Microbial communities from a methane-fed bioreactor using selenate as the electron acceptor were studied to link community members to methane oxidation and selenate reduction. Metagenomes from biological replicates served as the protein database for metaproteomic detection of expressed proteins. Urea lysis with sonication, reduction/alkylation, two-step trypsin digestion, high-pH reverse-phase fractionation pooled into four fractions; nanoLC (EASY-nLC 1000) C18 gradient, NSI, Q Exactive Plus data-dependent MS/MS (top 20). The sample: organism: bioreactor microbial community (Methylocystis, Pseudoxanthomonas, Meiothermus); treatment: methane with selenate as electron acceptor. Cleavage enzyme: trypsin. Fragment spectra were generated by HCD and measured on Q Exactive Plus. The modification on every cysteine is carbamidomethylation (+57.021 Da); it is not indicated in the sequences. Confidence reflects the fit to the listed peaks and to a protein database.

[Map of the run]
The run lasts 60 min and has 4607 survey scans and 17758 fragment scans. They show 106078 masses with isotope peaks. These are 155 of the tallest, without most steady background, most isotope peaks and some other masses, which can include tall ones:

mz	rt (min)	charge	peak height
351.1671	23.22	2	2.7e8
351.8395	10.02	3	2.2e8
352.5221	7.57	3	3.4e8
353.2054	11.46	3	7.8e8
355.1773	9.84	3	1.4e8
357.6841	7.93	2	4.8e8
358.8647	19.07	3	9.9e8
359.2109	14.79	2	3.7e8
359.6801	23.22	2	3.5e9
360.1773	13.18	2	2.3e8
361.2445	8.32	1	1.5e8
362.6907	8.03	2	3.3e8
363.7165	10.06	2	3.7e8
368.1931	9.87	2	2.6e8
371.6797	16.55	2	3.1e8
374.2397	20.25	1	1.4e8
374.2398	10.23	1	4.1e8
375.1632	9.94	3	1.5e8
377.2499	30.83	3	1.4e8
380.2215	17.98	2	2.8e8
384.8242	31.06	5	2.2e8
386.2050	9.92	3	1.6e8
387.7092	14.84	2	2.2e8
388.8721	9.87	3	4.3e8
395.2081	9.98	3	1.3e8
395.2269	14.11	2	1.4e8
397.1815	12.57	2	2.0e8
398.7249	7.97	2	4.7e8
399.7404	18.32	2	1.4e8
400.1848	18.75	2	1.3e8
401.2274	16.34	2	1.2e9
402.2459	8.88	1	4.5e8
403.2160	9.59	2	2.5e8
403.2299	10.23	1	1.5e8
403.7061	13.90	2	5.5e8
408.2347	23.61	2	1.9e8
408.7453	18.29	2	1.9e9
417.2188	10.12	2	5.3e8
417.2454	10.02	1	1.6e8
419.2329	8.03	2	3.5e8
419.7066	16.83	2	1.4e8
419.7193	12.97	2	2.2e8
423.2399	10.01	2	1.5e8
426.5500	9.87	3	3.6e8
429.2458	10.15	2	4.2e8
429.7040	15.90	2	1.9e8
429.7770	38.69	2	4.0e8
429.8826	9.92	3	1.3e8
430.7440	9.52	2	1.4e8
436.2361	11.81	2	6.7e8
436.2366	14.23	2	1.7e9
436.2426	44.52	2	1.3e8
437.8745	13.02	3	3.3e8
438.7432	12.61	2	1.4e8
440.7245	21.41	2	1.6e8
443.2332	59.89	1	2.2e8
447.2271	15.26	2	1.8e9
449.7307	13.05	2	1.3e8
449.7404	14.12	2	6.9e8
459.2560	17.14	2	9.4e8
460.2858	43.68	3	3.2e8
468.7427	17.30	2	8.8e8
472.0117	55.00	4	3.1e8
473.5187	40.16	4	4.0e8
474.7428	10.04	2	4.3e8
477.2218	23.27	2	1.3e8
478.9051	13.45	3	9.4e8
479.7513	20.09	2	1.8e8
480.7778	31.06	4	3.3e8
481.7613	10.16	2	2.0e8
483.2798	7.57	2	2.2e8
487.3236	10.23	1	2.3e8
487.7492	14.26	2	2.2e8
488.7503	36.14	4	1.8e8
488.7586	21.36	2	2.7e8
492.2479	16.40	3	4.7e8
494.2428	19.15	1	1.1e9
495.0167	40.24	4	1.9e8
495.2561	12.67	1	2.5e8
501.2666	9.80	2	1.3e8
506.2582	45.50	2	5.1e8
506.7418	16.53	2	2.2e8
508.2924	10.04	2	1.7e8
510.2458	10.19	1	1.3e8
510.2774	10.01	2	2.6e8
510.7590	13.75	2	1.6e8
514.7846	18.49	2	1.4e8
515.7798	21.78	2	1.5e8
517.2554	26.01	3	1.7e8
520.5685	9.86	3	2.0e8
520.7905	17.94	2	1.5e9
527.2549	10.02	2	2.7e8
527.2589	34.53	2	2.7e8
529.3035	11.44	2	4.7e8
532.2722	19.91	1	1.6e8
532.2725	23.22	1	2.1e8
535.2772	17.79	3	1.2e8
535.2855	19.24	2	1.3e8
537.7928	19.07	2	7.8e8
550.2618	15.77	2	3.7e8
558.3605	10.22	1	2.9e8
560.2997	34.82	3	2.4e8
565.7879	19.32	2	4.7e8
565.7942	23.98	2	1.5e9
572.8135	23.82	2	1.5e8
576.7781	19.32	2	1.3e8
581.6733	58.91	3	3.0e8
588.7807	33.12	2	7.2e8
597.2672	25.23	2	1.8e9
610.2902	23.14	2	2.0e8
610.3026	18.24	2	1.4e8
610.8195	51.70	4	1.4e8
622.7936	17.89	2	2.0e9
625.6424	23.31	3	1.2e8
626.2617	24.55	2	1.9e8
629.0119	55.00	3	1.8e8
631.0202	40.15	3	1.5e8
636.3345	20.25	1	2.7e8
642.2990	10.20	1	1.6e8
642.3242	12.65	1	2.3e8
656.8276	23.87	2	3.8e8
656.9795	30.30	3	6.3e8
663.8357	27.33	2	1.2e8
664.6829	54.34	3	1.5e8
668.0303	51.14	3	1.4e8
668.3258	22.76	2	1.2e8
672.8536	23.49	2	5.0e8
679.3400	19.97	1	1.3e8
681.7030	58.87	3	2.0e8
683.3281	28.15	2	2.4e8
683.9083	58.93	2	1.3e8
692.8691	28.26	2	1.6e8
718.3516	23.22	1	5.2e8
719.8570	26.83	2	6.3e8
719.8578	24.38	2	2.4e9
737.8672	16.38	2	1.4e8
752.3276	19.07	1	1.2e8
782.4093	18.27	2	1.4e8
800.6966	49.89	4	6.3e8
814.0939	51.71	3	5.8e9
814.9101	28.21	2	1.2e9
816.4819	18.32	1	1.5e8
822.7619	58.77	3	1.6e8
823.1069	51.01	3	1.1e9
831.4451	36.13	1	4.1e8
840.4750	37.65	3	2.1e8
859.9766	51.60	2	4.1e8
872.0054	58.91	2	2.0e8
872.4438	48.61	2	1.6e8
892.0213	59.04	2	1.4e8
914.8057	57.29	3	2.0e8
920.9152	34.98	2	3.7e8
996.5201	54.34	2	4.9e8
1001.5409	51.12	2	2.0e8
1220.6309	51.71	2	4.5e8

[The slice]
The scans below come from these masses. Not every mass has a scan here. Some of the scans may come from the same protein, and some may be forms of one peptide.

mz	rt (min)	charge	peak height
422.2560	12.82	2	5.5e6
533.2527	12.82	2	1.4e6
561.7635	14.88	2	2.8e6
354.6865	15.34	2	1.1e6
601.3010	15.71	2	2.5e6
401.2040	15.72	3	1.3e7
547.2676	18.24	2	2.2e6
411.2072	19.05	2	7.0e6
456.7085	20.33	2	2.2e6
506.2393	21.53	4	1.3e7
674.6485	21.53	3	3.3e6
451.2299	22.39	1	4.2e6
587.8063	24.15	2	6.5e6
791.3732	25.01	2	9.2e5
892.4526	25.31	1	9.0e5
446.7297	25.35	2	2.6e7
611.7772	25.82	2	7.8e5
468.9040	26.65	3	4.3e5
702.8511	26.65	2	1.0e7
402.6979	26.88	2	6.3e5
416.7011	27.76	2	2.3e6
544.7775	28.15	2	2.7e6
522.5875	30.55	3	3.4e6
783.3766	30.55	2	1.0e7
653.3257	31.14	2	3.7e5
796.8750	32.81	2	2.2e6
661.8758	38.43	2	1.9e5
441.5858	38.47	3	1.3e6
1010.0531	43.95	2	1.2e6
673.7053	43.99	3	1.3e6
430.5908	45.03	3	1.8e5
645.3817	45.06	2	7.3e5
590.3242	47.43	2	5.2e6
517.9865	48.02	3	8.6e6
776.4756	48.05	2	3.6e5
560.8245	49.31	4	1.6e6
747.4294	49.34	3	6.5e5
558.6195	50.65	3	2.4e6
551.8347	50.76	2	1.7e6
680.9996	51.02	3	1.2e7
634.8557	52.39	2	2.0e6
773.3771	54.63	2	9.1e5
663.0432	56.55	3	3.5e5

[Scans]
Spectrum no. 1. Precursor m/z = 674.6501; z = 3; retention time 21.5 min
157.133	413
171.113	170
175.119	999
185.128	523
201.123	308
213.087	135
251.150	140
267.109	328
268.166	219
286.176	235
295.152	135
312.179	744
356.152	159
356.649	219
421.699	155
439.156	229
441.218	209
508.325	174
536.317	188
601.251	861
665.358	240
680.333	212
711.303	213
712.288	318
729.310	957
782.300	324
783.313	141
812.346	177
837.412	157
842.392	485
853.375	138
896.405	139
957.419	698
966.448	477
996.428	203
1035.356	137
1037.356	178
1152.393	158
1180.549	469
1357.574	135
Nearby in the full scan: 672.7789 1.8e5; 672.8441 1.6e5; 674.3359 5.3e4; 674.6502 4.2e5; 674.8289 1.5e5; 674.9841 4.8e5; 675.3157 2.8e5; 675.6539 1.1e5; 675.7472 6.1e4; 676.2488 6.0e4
Assigned peaks:
175.119: y1
729.310: y5
601.251: y4
312.179: y2
957.419: y7
185.128: b2
842.392: y6
966.448: b9
1180.549: b11
157.133: a2
267.109: int. HE
712.288: y5-NH3
665.358: b6
286.176: b3
439.156: int. HEGD
356.649: y5-NH3++
268.166: b3-H2O
711.303: y5-H2O
441.218: y3
536.317: b5
812.346: y13++
508.325: a5
356.152: y5-H2O++
837.412: b8
421.699: y6++
251.150: int. LH
1357.574: y11
295.152: y2-NH3
Match: LATLHEGDEVDIQCEHR (prob. 99%)
From: Uncharacterized protein (LMG27198_48390, A0A9W6GZ85, Methylocystis echinoides)

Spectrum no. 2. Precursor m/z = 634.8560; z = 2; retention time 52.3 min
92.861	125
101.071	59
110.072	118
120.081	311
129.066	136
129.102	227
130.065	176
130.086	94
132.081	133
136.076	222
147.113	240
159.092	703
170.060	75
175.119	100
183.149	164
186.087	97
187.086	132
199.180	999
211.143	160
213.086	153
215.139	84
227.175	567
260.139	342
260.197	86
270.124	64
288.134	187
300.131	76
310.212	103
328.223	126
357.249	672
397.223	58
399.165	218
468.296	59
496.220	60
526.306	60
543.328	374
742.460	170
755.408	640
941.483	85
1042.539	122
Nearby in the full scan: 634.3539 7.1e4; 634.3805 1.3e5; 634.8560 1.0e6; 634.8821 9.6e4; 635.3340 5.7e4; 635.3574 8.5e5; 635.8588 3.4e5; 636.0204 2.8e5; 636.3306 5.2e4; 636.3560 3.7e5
Assigned peaks:
199.180: a2
159.092: W immonium
357.249: y3
755.408: y6
227.175: b2
543.328: y4
260.139: int. TW-CO
147.113: y1
129.102: y1-H2O
399.165: int. WPD
288.134: int. TW
183.149: int. PL-CO
211.143: int. PL
213.086: int. PD
328.223: b3
1042.539: y8
310.212: b3-H2O
130.086: y1-NH3
260.197: y2
941.483: y7
215.139: int. LT
270.124: int. TW-H2O
526.306: y4-NH3
496.220: int. PDWP
397.223: int. WPL
Match: LLTWPDWPLK (prob. 99%)
From: Dihydropyrimidine dehydrogenase subunit A (gltD, A0A9W6LS60, Methylocystis echinoides)

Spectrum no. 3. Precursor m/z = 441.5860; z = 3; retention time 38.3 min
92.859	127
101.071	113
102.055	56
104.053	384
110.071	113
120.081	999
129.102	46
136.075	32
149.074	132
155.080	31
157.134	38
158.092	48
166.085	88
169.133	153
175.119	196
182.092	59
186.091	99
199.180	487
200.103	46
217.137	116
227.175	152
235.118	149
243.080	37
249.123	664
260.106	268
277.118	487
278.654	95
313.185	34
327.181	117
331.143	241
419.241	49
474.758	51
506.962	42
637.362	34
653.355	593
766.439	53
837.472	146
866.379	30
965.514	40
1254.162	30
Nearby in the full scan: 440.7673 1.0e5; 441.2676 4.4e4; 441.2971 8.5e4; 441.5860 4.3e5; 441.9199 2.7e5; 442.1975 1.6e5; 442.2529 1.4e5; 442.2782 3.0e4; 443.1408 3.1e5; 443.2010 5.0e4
Assigned peaks:
653.355: y5
199.180: a2
104.053: M immonium
331.143: int. MQA
175.119: y1
227.175: b2
837.472: y7
327.181: y5++
101.071: Q immonium
110.071: H immonium
278.654: y4++
766.439: y6
474.758: y8-NH3++
419.241: y3
158.092: y1-NH3
313.185: int. QAL
Match: ILMQALPHMLR (prob. 99%)
From: Acetylglutamate kinase (argB, A0A3G8M0Z5, Methylocystis rosea)

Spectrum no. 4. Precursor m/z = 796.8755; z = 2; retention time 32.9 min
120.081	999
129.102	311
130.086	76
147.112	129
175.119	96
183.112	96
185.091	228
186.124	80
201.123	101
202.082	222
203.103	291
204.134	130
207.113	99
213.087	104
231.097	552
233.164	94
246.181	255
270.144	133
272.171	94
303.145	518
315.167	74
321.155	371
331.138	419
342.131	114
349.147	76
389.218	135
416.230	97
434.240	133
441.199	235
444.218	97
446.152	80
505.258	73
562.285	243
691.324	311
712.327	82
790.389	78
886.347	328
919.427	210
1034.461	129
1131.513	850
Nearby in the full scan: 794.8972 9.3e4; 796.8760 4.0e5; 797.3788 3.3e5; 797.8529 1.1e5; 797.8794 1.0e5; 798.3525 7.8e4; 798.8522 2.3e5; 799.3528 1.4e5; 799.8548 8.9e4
Assigned peaks:
120.081: F immonium
1131.513: y11
331.138: b4-H2O
321.155: a4
691.324: y7
129.102: y1-H2O
246.181: y2
562.285: y6
441.199: int. PDEV
185.091: int. PD-CO
202.082: b3
919.427: y9
1034.461: y10
147.112: y1
342.131: int. PDE
213.087: int. PD
444.218: b5-H2O
790.389: y8
349.147: b4
130.086: y1-NH3
505.258: y5
Match: GGSFLPDEVEGSGDVK (prob. 99%)
From: 2-oxoglutarate dehydrogenase E1 component (sucA, A0A9W6GR90, Methylocystis echinoides)

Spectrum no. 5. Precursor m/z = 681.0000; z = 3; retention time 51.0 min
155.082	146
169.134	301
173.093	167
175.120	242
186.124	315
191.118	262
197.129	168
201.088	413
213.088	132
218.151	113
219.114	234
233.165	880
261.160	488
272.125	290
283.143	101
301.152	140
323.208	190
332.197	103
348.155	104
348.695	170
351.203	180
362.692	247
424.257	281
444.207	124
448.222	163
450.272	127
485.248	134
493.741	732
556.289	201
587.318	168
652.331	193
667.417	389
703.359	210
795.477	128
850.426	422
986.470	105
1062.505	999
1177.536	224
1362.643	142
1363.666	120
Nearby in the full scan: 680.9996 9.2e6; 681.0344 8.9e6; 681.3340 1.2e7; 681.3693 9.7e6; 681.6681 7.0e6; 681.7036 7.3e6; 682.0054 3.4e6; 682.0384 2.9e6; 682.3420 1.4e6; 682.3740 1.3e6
Assigned peaks:
1062.505: y8
233.165: a2
261.160: b2
850.426: y6
272.125: int. AEA
175.120: y1
1177.536: y9
703.359: y5
556.289: y4
448.222: int. FGKD
1362.643: y11
301.152: int. GKD
485.248: y3
348.155: int. FAE
332.197: b3
Match: IFAEAFGKDPDFFAFYR (prob. 99%)
From: Protein HflC (LMG27198_26030, A0A9W6GV47, Methylocystis echinoides)

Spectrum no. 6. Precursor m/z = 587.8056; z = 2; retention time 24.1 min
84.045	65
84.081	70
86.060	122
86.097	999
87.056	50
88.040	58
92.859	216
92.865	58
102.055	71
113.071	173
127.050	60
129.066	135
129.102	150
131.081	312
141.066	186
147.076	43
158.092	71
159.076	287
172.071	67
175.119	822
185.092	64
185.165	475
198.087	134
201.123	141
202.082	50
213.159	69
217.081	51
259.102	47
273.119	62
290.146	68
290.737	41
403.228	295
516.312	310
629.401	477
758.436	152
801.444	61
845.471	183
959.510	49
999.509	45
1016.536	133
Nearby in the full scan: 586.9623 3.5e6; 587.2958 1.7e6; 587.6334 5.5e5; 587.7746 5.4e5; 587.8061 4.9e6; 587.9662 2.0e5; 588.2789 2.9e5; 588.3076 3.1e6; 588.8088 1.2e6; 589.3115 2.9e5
Assigned peaks:
86.097: L/I immonium
175.119: y1
629.401: y5
131.081: a2
516.312: y4
403.228: y3
159.076: b2
141.066: b2-H2O
845.471: y7
758.436: y6
198.087: b3-H2O
1016.536: y9
102.055: E immonium
158.092: y1-NH3
290.146: y2
172.071: int. GN
84.045: E-H2O immonium
273.119: y2-NH3
88.040: D immonium
217.081: int. SE
87.056: N immonium
202.082: int. NS
959.510: y8
259.102: int. GNS
999.509: y9-NH3
Match: GTGNSEIILDR (prob. 99%)
From: Transcription termination factor Rho (rho, A0A9W6GQX9, Methylocystis echinoides)

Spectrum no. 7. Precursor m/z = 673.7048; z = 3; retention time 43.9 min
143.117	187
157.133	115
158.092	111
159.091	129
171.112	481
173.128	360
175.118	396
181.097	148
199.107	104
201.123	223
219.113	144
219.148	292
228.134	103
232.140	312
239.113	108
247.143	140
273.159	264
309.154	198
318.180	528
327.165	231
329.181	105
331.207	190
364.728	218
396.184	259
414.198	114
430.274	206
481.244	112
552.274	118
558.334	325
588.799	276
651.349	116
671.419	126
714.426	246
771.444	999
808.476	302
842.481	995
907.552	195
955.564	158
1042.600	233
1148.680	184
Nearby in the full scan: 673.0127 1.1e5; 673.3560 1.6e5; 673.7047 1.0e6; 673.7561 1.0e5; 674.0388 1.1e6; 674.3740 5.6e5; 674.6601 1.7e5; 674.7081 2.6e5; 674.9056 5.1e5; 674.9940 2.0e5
Assigned peaks:
771.444: y8
842.481: y9
318.180: b3
171.112: b2
175.118: y1
173.128: int. SL-CO
558.334: y5
232.140: y2
219.148: int. FV-CO
714.426: y7
1042.600: y11
327.165: int. PTQ
201.123: int. SL
430.274: y4
309.154: int. PTQ-H2O
331.207: y3
143.117: a2
955.564: y10
181.097: int. PT-H2O
219.113: int. AF
247.143: int. FV
651.349: b6
414.198: int. PTQS
481.244: int. AFVY
158.092: y1-NH3
329.181: int. QSL
199.107: int. PT
228.134: int. VQ
Match: VAFVYAPTQSLAGGVQVVGR (prob. 99%)
From: a variant or close relative of Methenyltetrahydromethanopterin cyclohydrolase (mch, A0ABX6EIA6, Methylocystis rosea)

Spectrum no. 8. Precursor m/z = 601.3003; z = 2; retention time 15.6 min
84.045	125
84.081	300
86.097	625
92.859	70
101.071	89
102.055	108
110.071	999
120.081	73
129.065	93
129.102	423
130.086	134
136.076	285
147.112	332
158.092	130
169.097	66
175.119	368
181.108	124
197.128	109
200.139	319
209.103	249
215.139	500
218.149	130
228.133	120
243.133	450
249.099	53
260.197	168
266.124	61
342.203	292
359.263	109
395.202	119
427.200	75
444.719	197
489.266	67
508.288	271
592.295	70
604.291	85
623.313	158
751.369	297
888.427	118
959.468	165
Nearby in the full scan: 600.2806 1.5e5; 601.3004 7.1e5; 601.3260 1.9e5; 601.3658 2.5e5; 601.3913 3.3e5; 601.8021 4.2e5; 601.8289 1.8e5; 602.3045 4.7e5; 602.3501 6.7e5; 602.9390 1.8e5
Assigned peaks:
110.071: H immonium
86.097: L/I immonium
215.139: a2
243.133: b2
175.119: y1
751.369: y6
136.076: Y immonium
508.288: y4
209.103: int. AH
444.719: y7++
959.468: y8
623.313: y5
158.092: y1-NH3
84.045: E-H2O immonium
181.108: int. AH-CO
395.202: y3
888.427: y7
102.055: a1
101.071: Q immonium
592.295: p-H2O++
266.124: int. HQ
Match: EIAHQDIGYR (prob. 99%)
From: Translation initiation factor IF-3 (infC, A0A9W6LS55, Methylocystis echinoides)

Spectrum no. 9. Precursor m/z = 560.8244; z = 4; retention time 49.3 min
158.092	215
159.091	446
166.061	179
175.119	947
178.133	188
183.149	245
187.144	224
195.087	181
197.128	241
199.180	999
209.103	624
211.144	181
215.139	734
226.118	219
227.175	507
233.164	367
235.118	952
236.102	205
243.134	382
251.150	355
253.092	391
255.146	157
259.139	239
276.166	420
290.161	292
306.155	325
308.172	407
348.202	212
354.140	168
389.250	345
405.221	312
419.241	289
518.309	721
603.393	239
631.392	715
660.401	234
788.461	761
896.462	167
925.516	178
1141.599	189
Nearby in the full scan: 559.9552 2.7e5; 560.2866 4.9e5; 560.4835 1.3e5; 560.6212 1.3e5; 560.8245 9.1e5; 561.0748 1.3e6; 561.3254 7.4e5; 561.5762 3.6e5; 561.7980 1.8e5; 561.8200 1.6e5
Assigned peaks:
199.180: int. LI-CO
235.118: int. PH
175.119: y1
788.461: y8
215.139: int. LT
518.309: b5
631.392: b6
209.103: int. HA
227.175: int. LI
276.166: y2
308.172: int. HAV
253.092: int. DH
243.134: int. IE
389.250: y3
306.155: int. PHA
405.221: int. PHAV
419.241: b4
183.149: a2
197.128: int. LT-H2O
259.139: y2-NH3
603.393: a6
660.401: y6
187.144: int. LT-CO
158.092: y1-NH3
348.202: b3
1141.599: y11
211.144: b2
195.087: int. HG
925.516: y9
354.140: int. TDH
Match: LPHAVLIELLTDHGAGTLITR (prob. 99%)
From: Acetylglutamate kinase (argB, A0A3G8M0Z5, Methylocystis rosea)

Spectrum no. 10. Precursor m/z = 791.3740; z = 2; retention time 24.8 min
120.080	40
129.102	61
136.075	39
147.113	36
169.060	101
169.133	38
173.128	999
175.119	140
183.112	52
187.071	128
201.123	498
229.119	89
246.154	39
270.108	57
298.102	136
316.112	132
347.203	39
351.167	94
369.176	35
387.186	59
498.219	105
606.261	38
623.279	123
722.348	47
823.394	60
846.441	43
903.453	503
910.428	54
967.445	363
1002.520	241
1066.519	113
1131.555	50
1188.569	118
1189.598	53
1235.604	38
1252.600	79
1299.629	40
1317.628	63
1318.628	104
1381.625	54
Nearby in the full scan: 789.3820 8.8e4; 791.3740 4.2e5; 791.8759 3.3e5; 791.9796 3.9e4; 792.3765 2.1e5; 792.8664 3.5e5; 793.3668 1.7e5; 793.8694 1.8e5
Assigned peaks:
173.128: a2
903.453: y9-CH4SO
201.123: b2
967.445: y9
1002.520: y10-CH4SO
175.119: y1
298.102: int. EGE-H2O
316.112: int. EGE
187.071: int. EG
623.279: y5
1066.519: y10
498.219: b5-H2O
169.060: int. EG-H2O
229.119: int. VE
1317.628: y13-CH4SO
823.394: y7
387.186: b4
1381.625: y13
910.428: y8
183.112: b2-H2O
1131.555: y11-CH4SO
722.348: y6
347.203: y3
246.154: y2
369.176: b4-H2O
Match: TVEGEVGSTVM(ox)ETAR (prob. 99%)
From: (2Fe-2S) ferredoxin (fdx, A0A9W6GRA1, Methylocystis echinoides)

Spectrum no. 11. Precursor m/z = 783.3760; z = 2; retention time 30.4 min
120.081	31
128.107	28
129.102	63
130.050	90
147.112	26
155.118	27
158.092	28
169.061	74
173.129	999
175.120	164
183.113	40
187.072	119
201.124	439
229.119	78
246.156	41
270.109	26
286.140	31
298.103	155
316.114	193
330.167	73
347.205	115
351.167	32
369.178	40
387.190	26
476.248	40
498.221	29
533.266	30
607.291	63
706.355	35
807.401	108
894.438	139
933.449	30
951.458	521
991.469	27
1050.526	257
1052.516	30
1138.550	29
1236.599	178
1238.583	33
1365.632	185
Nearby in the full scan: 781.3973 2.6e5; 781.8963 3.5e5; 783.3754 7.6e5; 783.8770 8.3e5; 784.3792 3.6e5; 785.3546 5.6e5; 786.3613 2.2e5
Compared with scan 10, this peptide measures about 16.00 Da lighter. Recurring here: scan 10's b2, b4, y1, y2 and y3. Moved by the same mass: that scan's y5 to 607.291, y6 to 706.355, y7 to 807.401, y8 to 894.438, y9 to 951.458.
Assigned peaks:
173.129: a2
951.458: y9
201.124: b2
1050.526: y10
316.114: int. EGE
1365.632: y13
1236.599: y12
175.120: y1
298.103: int. EGE-H2O
894.438: y8
187.072: int. EG
347.205: y3
807.401: y7
229.119: int. VE
169.061: int. EG-H2O
330.167: b3
607.291: y5
246.156: y2
183.113: b2-H2O
476.248: y4
369.178: b4-H2O
706.355: y6
286.140: int. VEG
933.449: y9-H2O
498.221: b5-H2O
158.092: y1-NH3
387.190: b4
Match: TVEGEVGSTVMETAR (prob. 99%)
From: (2Fe-2S) ferredoxin (fdx, A0A9W6GRA1, Methylocystis echinoides)

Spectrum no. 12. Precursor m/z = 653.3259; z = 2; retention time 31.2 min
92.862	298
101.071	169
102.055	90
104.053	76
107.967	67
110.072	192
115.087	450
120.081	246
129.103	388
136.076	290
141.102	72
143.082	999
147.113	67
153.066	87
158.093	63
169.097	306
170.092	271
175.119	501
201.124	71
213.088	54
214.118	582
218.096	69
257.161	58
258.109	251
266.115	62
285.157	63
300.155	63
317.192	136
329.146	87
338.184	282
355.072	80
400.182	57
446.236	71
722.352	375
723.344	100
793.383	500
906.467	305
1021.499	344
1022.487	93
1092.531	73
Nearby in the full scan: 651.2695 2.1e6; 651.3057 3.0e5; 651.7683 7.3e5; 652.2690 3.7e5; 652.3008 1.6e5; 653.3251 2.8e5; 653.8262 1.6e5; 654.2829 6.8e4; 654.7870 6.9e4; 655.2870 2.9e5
Assigned peaks:
143.082: b2
214.118: b3
175.119: y1
793.383: y7
115.087: a2
722.352: y6
1021.499: y9
906.467: y8
258.109: int. AAD
120.081: F immonium
317.192: y3
102.055: E immonium
329.146: int. AAAD
1092.531: y10
446.236: y4
300.155: int. ADL
158.093: y1-NH3
285.157: b4
257.161: a4
400.182: b5
Match: AAAADLAFEEAAR (prob. 99%)
From: UvrABC system protein B (uvrB, A0A3G8M4Z2, Methylocystis rosea)

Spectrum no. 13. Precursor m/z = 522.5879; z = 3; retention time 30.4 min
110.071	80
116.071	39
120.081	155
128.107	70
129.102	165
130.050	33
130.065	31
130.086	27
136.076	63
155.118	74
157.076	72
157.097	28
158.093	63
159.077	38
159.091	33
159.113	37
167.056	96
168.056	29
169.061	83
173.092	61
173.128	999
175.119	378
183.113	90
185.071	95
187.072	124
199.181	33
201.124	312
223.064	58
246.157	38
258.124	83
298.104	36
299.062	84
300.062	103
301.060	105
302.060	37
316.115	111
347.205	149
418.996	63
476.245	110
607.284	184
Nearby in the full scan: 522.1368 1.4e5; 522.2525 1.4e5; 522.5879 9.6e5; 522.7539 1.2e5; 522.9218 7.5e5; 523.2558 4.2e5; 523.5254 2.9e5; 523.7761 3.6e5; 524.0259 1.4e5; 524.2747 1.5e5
The same neutral mass as scan 11, in a different charge state and at about the same time. The peaks in common include that scan's b2, y1, y2, y3, y4 and y5.
Assigned peaks:
173.128: a2
175.119: y1
201.124: b2
607.284: y5
129.102: int. VG-CO
347.205: y3
187.072: int. EG
316.115: int. EGE
476.245: y4
183.113: b2-H2O
169.061: int. EG-H2O
158.093: y1-NH3
173.092: int. TA
246.157: y2
159.077: int. EG-CO
298.104: int. EGE-H2O
157.097: int. VG
Match: TVEGEVGSTVMETAR (prob. 90%)
From: (2Fe-2S) ferredoxin (fdx, A0A9W6GRA1, Methylocystis echinoides)

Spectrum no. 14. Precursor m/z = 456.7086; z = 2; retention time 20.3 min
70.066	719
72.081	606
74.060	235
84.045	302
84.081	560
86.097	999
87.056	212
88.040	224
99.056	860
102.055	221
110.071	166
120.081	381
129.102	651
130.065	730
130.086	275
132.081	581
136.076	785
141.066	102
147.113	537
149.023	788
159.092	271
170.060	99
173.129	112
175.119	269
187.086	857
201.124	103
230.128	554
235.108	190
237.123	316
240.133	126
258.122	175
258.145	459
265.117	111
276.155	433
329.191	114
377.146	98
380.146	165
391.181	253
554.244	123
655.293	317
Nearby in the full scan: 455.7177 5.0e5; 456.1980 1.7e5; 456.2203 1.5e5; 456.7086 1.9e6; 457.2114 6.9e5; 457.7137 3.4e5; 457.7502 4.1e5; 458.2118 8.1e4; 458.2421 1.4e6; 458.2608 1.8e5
Assigned peaks:
136.076: Y immonium
129.102: y1-H2O
84.081: K-NH3 immonium
230.128: a2
147.113: y1
258.145: y2-H2O
276.155: y2
655.293: y5
84.045: E-H2O immonium
130.086: y1-NH3
159.092: W immonium
391.181: y3
74.060: T immonium
88.040: D immonium
102.055: E immonium
258.122: b2
380.146: int. TYD
554.244: y4
Match: AWTYDEK (prob. 98%)
From: DNA-directed RNA polymerase subunit beta' (rpoC, A0ABX6EFV5, Methylocystis rosea)

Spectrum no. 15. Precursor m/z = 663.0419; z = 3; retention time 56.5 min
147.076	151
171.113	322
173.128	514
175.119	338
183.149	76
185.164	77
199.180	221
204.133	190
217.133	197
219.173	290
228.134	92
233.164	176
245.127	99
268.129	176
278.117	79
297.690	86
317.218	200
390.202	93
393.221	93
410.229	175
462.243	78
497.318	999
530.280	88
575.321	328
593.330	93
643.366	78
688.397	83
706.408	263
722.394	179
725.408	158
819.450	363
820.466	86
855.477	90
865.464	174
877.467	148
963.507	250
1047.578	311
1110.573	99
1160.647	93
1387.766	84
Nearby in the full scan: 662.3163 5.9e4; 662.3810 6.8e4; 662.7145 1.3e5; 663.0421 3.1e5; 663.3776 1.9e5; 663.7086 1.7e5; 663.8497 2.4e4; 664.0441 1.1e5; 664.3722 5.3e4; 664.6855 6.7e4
Assigned peaks:
497.318: b4
706.408: y6
317.218: y3
204.133: y2
865.464: b8-H2O
725.408: b6
390.202: int. IEF
297.690: b5++
688.397: y6-H2O
Match: RILNPMGTVDAIEFLLGK (prob. 90%)
From: Transcription termination factor Rho (rho, A0A9W6GQX9, Methylocystis echinoides)

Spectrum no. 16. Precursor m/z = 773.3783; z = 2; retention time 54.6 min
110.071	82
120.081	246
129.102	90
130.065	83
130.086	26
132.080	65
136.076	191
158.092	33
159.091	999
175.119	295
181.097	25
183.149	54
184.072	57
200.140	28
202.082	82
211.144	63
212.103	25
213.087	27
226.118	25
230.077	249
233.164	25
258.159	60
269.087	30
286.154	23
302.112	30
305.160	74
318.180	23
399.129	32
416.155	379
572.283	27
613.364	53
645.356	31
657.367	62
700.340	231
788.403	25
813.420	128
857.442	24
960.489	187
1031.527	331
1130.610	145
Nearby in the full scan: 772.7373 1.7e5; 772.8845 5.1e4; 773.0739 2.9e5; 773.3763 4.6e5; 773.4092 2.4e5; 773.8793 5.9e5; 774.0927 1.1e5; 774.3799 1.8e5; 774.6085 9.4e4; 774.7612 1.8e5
Assigned peaks:
159.091: W immonium
416.155: b3
1031.527: y9
175.119: y1
230.077: b2
120.081: F immonium
700.340: y6
136.076: Y immonium
960.489: y8
813.420: y7
202.082: a2
305.160: y2-NH3
258.159: int. WV-CO
158.092: y1-NH3
399.129: b3-NH3
302.112: int. DW
572.283: y4
286.154: int. WV
318.180: int. VAF
Match: NDWVAFLGASYFR (prob. 99%)
From: Glucan biosynthesis protein D (mdoD, A0A9W6LSV8, Methylocystis echinoides)

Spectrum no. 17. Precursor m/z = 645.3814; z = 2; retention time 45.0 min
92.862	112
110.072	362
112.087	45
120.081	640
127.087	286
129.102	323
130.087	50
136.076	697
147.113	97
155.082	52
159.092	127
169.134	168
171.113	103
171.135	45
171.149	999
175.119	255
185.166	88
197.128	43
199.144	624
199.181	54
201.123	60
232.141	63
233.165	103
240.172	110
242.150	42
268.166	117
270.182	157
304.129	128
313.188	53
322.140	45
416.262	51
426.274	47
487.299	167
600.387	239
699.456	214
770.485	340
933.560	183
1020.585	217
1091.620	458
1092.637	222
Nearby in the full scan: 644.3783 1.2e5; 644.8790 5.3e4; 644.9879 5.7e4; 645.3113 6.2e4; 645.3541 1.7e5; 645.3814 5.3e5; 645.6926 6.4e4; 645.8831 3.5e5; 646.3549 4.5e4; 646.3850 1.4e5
Assigned peaks:
171.149: a2
136.076: Y immonium
199.144: b2
1091.620: y11
770.485: y8
175.119: y1
600.387: y6
1020.585: y10
699.456: y7
933.560: y9
487.299: y5
270.182: b3
304.129: int. ASY-H2O
171.113: int. VA
232.141: y2
313.188: int. AAIG
416.262: y4
112.087: R-NH3 immonium
322.140: int. ASY
242.150: int. AIG
Match: VVASYAVLAAIGR (prob. 99%)
From: TolC family outer membrane protein (F7D13_16525, A0ABX6EM35, Methylocystis rosea)

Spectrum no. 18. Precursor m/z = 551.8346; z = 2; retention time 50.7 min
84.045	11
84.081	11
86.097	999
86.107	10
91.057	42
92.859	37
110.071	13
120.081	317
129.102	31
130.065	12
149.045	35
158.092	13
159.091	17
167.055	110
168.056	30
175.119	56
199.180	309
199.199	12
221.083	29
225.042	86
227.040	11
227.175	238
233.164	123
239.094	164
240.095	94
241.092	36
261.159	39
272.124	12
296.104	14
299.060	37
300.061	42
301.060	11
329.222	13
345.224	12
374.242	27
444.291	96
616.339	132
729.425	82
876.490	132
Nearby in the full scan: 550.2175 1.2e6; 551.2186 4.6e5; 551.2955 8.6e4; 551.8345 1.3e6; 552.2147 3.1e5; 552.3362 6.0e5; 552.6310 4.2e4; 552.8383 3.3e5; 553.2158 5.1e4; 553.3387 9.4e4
Assigned peaks:
86.097: L/I immonium
120.081: F immonium
199.180: a2
227.175: b2
876.490: y8
616.339: y6
233.164: int. LF-CO
444.291: y4
729.425: y7
175.119: y1
261.159: int. LF
374.242: b3
158.092: y1-NH3
272.124: int. GDV
345.224: y3
Match: LLFIGDVLGR (prob. 50%); alternatively ILFIGDVLGR (prob. 50%)
From: Metallophosphoesterase (LMG27198_12200, A0A9W6LR72, Methylocystis echinoides)

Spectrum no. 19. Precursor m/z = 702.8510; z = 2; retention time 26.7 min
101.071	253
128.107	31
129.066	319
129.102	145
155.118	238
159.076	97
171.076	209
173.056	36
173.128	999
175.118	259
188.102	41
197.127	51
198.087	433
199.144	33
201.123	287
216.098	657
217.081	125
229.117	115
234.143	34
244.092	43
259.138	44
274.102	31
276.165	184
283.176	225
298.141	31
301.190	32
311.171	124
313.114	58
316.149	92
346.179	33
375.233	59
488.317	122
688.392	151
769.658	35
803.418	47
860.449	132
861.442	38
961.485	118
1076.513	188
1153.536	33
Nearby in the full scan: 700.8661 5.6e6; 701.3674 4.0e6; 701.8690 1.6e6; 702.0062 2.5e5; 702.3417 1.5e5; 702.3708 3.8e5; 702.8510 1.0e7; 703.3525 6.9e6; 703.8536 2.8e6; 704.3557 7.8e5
Assigned peaks:
173.128: int. SI-CO
216.098: b3
198.087: b3-H2O
129.066: b2
201.123: int. SI
175.118: y1
101.071: a2
1076.513: y10
276.165: y2
688.392: y6
860.449: y8
217.081: int. DT
311.171: b4-H2O
488.317: y4
961.485: y9
229.117: int. ID
159.076: int. AS
316.149: int. SID
375.233: y3
803.418: y7
259.138: y2-NH3
244.092: int. GDA
188.102: a3
173.056: int. GD
274.102: int. DTG
298.141: int. SID-H2O
Match: GASIDTGDAELVTR (prob. 99%)
From: Histidine phosphotransferase (LMG27198_16160, A0A9W6GT89, Methylocystis echinoides)

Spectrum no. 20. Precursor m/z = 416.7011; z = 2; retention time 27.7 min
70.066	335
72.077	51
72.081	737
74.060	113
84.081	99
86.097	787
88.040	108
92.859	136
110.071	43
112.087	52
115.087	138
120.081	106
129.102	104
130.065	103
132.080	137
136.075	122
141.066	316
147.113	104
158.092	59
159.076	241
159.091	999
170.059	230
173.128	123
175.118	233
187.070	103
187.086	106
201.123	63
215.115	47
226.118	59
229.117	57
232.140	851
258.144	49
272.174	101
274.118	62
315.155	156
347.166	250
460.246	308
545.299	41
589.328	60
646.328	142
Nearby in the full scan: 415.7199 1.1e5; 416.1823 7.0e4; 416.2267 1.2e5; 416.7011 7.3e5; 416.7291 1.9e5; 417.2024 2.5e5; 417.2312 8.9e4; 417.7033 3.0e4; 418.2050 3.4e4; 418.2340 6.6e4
Assigned peaks:
159.091: W immonium
232.140: y2
86.097: L/I immonium
460.246: y4
347.166: y3
159.076: a2
175.118: y1
315.155: y5-NH3++
646.328: y5
88.040: D immonium
187.070: b2
201.123: int. LD-CO
158.092: y1-NH3
229.117: int. LD
112.087: R-NH3 immonium
215.115: y2-NH3
Match: ADWLDGR (prob. 98%)
From: 2-oxoglutarate dehydrogenase E1 component (sucA, A0A9W6GR90, Methylocystis echinoides)

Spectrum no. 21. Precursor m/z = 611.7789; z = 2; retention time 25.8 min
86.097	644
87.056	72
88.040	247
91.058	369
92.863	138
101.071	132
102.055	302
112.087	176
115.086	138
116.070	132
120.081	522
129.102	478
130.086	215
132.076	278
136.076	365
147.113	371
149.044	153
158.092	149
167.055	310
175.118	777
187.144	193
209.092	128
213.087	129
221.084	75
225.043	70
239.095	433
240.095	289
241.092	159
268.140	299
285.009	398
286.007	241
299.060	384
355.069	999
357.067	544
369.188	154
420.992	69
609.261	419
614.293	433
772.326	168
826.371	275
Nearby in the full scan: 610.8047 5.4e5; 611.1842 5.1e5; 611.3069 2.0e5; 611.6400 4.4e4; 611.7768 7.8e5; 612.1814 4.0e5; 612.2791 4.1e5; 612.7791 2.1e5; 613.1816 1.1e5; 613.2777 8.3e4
Assigned peaks:
175.118: y1
120.081: F immonium
614.293: y4
609.261: b5
136.076: Y immonium
102.055: E immonium
268.140: b2
826.371: y6
88.040: D immonium
112.087: R-NH3 immonium
772.326: b6
369.188: a3
158.092: y1-NH3
101.071: Q immonium
Match: (pyro)-QREPDYFER (prob. 99%)
From: Carbonic anhydrase (LMG27198_12240, A0A9W6GSD2, Methylocystis echinoides)

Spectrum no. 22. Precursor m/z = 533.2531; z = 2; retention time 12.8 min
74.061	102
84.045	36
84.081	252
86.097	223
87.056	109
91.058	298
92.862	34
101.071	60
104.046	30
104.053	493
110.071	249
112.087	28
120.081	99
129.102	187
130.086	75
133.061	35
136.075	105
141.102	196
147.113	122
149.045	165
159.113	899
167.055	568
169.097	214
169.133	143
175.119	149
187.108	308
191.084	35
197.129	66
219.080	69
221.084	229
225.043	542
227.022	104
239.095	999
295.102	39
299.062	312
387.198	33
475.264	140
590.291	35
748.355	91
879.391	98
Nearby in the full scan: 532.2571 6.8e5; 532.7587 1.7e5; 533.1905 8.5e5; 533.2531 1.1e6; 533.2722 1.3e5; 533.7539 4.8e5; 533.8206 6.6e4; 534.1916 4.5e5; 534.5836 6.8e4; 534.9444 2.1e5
Assigned peaks: nothing assigned
Match: no confident match

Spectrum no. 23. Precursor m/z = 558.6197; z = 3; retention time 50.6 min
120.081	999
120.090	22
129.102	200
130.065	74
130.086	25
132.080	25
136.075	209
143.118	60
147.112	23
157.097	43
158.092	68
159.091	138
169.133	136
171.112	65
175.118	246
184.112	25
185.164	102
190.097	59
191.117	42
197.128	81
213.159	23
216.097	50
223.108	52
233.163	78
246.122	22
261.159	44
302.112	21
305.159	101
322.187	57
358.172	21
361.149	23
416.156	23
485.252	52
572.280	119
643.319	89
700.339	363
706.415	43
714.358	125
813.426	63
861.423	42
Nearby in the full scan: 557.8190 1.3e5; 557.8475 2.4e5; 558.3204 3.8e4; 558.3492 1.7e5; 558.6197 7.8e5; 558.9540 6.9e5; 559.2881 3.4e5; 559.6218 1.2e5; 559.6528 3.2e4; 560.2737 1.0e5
Against scan 16, the neutral mass is about 128.10 Da heavier. The peaks in common include scan 16's y1, y4, y6 and y7. Shifted by that mass: that scan's b2 to 358.172 (b3 here).
Assigned peaks:
120.081: F immonium
700.339: y6
175.118: y1
136.075: Y immonium
159.091: W immonium
714.358: b6
572.280: y4
305.159: y2-NH3
643.319: b5
233.163: int. FL-CO
158.092: y1-NH3
171.112: int. VA
813.426: y7
143.118: int. VA-CO
322.187: y2
485.252: y3
216.097: int. GAS
261.159: int. FL
861.423: b7
416.156: int. NDW
302.112: int. DW
358.172: b3
Match: KNDWVAFLGASYFR (prob. 99%)
From: Glucan biosynthesis protein D (mdoD, A0A9W6LSV8, Methylocystis echinoides)

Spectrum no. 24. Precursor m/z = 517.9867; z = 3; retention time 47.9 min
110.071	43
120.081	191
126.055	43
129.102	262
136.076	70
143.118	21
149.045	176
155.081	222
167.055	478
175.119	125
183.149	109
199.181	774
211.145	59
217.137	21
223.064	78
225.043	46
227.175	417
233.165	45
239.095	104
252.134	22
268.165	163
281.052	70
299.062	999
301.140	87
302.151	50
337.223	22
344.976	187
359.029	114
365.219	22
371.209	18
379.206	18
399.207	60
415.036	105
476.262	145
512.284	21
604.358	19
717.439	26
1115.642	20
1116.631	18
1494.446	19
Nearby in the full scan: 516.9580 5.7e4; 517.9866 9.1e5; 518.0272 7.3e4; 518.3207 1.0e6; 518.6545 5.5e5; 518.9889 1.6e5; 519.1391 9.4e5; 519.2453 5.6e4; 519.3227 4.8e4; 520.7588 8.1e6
Assigned peaks:
199.181: a2
227.175: b2
120.081: F immonium
268.165: int. PGL
476.262: y4
175.119: y1
399.207: int. PGLM
302.151: int. GLM
717.439: y6
252.134: int. PPG
365.219: int. LPPG
1115.642: y10
604.358: y5
379.206: y3
Match: LLLPPGLMLKPGFR (prob. 99%)
From: Invasion associated locus B family protein (LMG27198_04330, A0A9W6GRB0, Methylocystis echinoides)

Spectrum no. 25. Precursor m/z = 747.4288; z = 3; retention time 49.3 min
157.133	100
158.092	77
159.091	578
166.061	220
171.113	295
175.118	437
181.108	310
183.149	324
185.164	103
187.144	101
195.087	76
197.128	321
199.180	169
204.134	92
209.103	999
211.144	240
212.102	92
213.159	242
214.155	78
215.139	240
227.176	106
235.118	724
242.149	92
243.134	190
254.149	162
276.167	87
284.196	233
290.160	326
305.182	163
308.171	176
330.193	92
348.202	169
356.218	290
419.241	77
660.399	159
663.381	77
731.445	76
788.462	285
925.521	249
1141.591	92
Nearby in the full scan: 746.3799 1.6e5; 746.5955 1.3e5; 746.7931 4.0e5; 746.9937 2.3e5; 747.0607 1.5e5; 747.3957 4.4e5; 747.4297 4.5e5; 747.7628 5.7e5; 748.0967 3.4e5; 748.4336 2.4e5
Same neutral mass as scan 9, in a different charge state and at about the same time. Shared peaks include scan 9's b3, b4, y1, y2, y6, y8, y9 and y11.
Assigned peaks:
175.118: y1
183.149: a2
356.218: int. LIE
788.462: y8
925.521: y9
211.144: b2
284.196: int. AVL
308.171: int. HAV
348.202: b3
660.399: y6
1141.591: y11
330.193: b3-H2O
276.167: y2
419.241: b4
158.092: y1-NH3
731.445: y7
Match: LPHAVLIELLTDHGAGTLITR (prob. 99%)
From: Acetylglutamate kinase (argB, A0A3G8M0Z5, Methylocystis rosea)

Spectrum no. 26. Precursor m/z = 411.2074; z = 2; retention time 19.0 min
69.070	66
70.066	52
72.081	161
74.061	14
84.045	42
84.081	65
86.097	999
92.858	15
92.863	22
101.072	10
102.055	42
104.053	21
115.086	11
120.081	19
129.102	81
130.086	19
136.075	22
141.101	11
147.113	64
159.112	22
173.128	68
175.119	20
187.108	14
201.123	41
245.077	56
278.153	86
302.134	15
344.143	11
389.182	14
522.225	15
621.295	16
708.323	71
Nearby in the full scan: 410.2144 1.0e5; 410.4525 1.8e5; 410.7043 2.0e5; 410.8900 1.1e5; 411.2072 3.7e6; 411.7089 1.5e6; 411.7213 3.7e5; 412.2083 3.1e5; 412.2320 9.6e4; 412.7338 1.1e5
Assigned peaks:
86.097: L/I immonium
72.081: V immonium
278.153: y2
129.102: y1-H2O
708.323: y6
173.128: a2
84.081: K-NH3 immonium
147.113: y1
245.077: int. DE
84.045: E-H2O immonium
102.055: E immonium
201.123: b2
159.112: int. SV-CO
104.053: M immonium
130.086: y1-NH3
621.295: y5
522.225: y4
302.134: int. SVD
389.182: y3-H2O
187.108: int. SV
344.143: int. VDE
Match: ISVDEMK (prob. 98%)
From: Aspartate/glutamate/uridylate kinase domain-containing protein (LMG27198_40490, A0A9W6GXZ3, Methylocystis echinoides)

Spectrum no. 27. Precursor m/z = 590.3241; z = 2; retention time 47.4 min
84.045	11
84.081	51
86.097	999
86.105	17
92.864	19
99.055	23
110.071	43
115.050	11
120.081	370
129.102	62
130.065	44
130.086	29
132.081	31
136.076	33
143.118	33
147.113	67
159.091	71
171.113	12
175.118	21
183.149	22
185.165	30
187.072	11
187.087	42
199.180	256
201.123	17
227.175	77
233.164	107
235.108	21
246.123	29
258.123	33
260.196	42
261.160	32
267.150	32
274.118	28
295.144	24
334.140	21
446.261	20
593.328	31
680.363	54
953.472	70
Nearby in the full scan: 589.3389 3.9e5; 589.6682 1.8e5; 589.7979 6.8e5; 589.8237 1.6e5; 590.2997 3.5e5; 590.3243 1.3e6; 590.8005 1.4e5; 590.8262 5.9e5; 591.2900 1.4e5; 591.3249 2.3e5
Assigned peaks:
86.097: L/I immonium
120.081: F immonium
199.180: a2
227.175: b2
159.091: W immonium
953.472: y8
147.113: y1
129.102: y1-H2O
680.363: y6
84.081: K-NH3 immonium
260.196: y2
593.328: y5
130.086: y1-NH3
246.123: int. SW-CO
274.118: int. SW
235.108: int. SF
334.140: int. FGE
446.261: y4
201.123: int. LS
84.045: E-H2O immonium
187.072: int. GE
Match: ILSWSFGEIK (prob. 99%)
From: a variant or close relative of DNA-directed RNA polymerase subunit beta' (rpoC, A0ABX6EFV5, Methylocystis rosea)

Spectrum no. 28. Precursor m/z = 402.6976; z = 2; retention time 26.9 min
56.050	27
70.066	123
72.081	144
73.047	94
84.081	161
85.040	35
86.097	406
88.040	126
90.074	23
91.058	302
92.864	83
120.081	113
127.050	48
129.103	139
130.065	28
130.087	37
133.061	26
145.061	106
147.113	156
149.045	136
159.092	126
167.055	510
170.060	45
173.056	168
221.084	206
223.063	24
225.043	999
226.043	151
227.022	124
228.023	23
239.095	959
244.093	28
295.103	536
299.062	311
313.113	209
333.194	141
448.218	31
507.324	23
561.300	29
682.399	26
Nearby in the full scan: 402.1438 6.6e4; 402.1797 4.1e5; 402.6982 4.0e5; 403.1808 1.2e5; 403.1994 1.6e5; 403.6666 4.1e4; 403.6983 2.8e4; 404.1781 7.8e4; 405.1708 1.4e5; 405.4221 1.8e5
Assigned peaks:
86.097: L/I immonium
173.056: b2
84.081: K-NH3 immonium
147.113: y1
333.194: y2
129.103: y1-H2O
88.040: a1
159.092: W immonium
145.061: a2
130.087: y1-NH3
448.218: y3
561.300: y4
244.093: b3
Match: DGALDWK (prob. 95%)
From: Glucan biosynthesis protein D (mdoD, A0A9W6LSV8, Methylocystis echinoides)

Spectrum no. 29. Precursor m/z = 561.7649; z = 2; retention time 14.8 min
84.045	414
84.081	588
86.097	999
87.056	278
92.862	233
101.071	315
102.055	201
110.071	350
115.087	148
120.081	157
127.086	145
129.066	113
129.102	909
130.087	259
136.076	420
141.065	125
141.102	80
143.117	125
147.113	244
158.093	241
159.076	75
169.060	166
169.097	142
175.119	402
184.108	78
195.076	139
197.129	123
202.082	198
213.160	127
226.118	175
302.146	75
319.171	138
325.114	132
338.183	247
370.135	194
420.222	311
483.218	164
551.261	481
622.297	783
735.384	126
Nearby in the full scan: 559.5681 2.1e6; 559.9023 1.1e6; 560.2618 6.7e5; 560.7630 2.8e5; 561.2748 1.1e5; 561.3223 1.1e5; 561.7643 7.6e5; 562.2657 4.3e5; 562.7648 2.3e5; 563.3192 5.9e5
Assigned peaks:
86.097: L/I immonium
622.297: y6
551.261: y5
84.045: E-H2O immonium
175.119: y1
420.222: y4
87.056: N immonium
158.093: y1-NH3
102.055: a1
202.082: int. SN
370.135: b4-H2O
169.060: b2-H2O
483.218: b5-H2O
319.171: y3
735.384: y7
302.146: y3-NH3
159.076: a2
Match: EGSNLAMTSGR (prob. 99%)
From: Protein FixC (F7D13_07605, A0ABX6EID7, Methylocystis rosea)

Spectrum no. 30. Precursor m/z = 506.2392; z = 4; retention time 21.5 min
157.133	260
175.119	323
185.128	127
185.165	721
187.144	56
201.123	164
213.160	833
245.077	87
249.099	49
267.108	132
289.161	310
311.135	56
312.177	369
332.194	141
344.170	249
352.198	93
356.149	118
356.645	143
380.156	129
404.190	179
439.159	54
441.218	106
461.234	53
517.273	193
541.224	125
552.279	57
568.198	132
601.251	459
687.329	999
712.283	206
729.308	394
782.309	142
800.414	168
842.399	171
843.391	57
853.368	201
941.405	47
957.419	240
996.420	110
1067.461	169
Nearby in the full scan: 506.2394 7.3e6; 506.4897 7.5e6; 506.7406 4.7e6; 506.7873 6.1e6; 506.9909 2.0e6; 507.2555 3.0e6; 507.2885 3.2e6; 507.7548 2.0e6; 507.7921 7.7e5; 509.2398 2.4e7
Same neutral mass as scan 1, in a different charge state and at about the same time. Shared peaks include that scan's b2, y1, y2, y3, y4, y5, y6 and y7.
Assigned peaks:
601.251: y4
729.308: y5
312.177: y2
175.119: y1
157.133: a2
957.419: y7
712.283: y5-NH3
842.399: y6
356.645: y5-NH3++
185.128: b2
356.149: y5-H2O++
441.218: y3
352.198: int. TLH
439.159: int. HEGD
Match: LATLHEGDEVDIQCEHR (prob. 99%)
From: Uncharacterized protein (LMG27198_48390, A0A9W6GZ85, Methylocystis echinoides)

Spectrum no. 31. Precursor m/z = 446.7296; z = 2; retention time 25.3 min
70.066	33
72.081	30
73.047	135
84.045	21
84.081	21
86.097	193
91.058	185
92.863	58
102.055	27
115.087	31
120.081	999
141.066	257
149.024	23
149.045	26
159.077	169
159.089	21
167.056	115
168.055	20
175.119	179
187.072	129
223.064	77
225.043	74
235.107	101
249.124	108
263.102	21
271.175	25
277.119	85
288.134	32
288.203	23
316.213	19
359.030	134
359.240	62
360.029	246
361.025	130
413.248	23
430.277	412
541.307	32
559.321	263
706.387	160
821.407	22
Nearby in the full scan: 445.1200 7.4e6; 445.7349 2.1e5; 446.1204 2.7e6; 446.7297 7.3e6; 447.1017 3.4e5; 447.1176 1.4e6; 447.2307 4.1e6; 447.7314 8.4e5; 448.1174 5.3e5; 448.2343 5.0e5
Assigned peaks:
120.081: F immonium
430.277: y4
559.321: y5
86.097: L/I immonium
175.119: y1
159.077: a2
706.387: y6
187.072: b2
249.124: int. FE-CO
235.107: int. DF-CO
277.119: int. FE
359.240: y3
541.307: y5-H2O
102.055: E immonium
271.175: y2-NH3
413.248: y4-NH3
288.203: y2
821.407: y7
84.045: E-H2O immonium
263.102: int. DF
Match: ADFEAAIR (prob. 99%)
From: Pyrroloquinoline-quinone synthase (pqqC, A0A9W6GVI3, Methylocystis echinoides)

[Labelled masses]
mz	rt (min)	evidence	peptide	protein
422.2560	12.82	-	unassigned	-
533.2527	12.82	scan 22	unassigned	-
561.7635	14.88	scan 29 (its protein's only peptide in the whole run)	EGSNLAMTSGR	Protein FixC (A0ABX6EID7) (rests on one peptide)
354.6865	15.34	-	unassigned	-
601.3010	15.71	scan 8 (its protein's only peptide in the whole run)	EIAHQDIGYR	infC (rests on one peptide)
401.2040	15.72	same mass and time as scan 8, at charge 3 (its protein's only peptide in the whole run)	EIAHQDIGYR	infC (rests on one peptide)
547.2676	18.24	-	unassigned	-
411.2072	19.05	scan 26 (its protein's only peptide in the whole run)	ISVDEMK	Aspartate/glutamate/uridylate kinase domain-containing protein (A0A9W6GXZ3) (rests on one peptide)
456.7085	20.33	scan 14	AWTYDEK	rpoC
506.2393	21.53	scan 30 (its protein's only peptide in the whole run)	LATLHEGDEVDIQCEHR	Uncharacterized protein (A0A9W6GZ85) (rests on one peptide)
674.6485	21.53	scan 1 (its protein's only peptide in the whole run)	LATLHEGDEVDIQCEHR	Uncharacterized protein (A0A9W6GZ85) (rests on one peptide)
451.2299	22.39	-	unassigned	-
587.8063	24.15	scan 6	GTGNSEIILDR	rho
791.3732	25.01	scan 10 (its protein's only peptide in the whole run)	TVEGEVGSTVM(ox)ETAR	fdx (rests on one peptide)
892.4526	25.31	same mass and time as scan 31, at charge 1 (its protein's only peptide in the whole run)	ADFEAAIR	pqqC (rests on one peptide)
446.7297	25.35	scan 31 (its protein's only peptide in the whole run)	ADFEAAIR	pqqC (rests on one peptide)
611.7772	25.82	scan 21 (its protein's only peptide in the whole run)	(pyro)-QREPDYFER	Carbonic anhydrase (A0A9W6GSD2) (rests on one peptide)
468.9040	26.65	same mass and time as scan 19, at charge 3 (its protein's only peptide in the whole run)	GASIDTGDAELVTR	Histidine phosphotransferase (A0A9W6GT89) (rests on one peptide)
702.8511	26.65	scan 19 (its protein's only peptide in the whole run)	GASIDTGDAELVTR	Histidine phosphotransferase (A0A9W6GT89) (rests on one peptide)
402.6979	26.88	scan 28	DGALDWK	mdoD
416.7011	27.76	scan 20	ADWLDGR	sucA
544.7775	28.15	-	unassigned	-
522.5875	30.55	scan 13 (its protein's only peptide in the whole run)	TVEGEVGSTVMETAR	fdx (rests on one peptide)
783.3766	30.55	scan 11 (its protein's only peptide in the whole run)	TVEGEVGSTVMETAR	fdx (rests on one peptide)
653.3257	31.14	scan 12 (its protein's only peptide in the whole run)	AAAADLAFEEAAR	uvrB (rests on one peptide)
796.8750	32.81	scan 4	GGSFLPDEVEGSGDVK	sucA
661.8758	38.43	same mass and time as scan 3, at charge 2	ILMQALPHMLR	argB
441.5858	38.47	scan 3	ILMQALPHMLR	argB
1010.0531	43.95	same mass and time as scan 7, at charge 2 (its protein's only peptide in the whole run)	VAFVYAPTQSLAGGVQVVGR	a variant or close relative of mch (rests on one peptide)
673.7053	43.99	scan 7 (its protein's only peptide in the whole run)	VAFVYAPTQSLAGGVQVVGR	a variant or close relative of mch (rests on one peptide)
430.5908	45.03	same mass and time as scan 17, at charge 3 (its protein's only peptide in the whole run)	VVASYAVLAAIGR	TolC family outer membrane protein (A0ABX6EM35) (rests on one peptide)
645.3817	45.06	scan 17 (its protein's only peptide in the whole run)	VVASYAVLAAIGR	TolC family outer membrane protein (A0ABX6EM35) (rests on one peptide)
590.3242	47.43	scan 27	ILSWSFGEIK	a variant or close relative of rpoC
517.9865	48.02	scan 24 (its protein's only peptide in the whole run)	LLLPPGLMLKPGFR	Invasion associated locus B family protein (A0A9W6GRB0) (rests on one peptide)
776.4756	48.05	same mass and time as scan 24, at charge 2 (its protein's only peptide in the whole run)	LLLPPGLMLKPGFR	Invasion associated locus B family protein (A0A9W6GRB0) (rests on one peptide)
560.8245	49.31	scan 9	LPHAVLIELLTDHGAGTLITR	argB
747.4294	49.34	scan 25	LPHAVLIELLTDHGAGTLITR	argB
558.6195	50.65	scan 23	KNDWVAFLGASYFR	mdoD
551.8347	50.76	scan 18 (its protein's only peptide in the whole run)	LLFIGDVLGR (I or L uncertain)	Metallophosphoesterase (A0A9W6LR72) (rests on one peptide)
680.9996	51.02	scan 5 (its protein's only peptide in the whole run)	IFAEAFGKDPDFFAFYR	Protein HflC (A0A9W6GV47) (rests on one peptide)
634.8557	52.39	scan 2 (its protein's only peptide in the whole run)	LLTWPDWPLK	gltD (rests on one peptide)
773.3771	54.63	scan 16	NDWVAFLGASYFR	mdoD
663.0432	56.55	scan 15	RILNPMGTVDAIEFLLGK	rho

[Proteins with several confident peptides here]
- Scans 3, 9 and 25: 2 peptides of Acetylglutamate kinase (argB, A0A3G8M0Z5, Methylocystis rosea). These scans cover residues 14-24 and 268-288 of its 288 residues.
- Scans 4 and 20: 2 peptides of 2-oxoglutarate dehydrogenase E1 component (sucA, A0A9W6GR90, Methylocystis echinoides). These scans cover residues 326-341 and 571-577 of its 994 residues.
- Scans 6 and 15: 2 peptides of Transcription termination factor Rho (rho, A0A9W6GQX9, Methylocystis echinoides). These scans cover residues 340-350 and 388-405 of its 422 residues.
- Scans 14 and 27: 2 peptides of DNA-directed RNA polymerase subunit beta' (rpoC, A0ABX6EFV5, Methylocystis rosea) or of its close relatives.
- Scans 16, 23 and 28: 3 peptides of Glucan biosynthesis protein D (mdoD, A0A9W6LSV8, Methylocystis echinoides). These scans cover residues 163-183 of its 528 residues.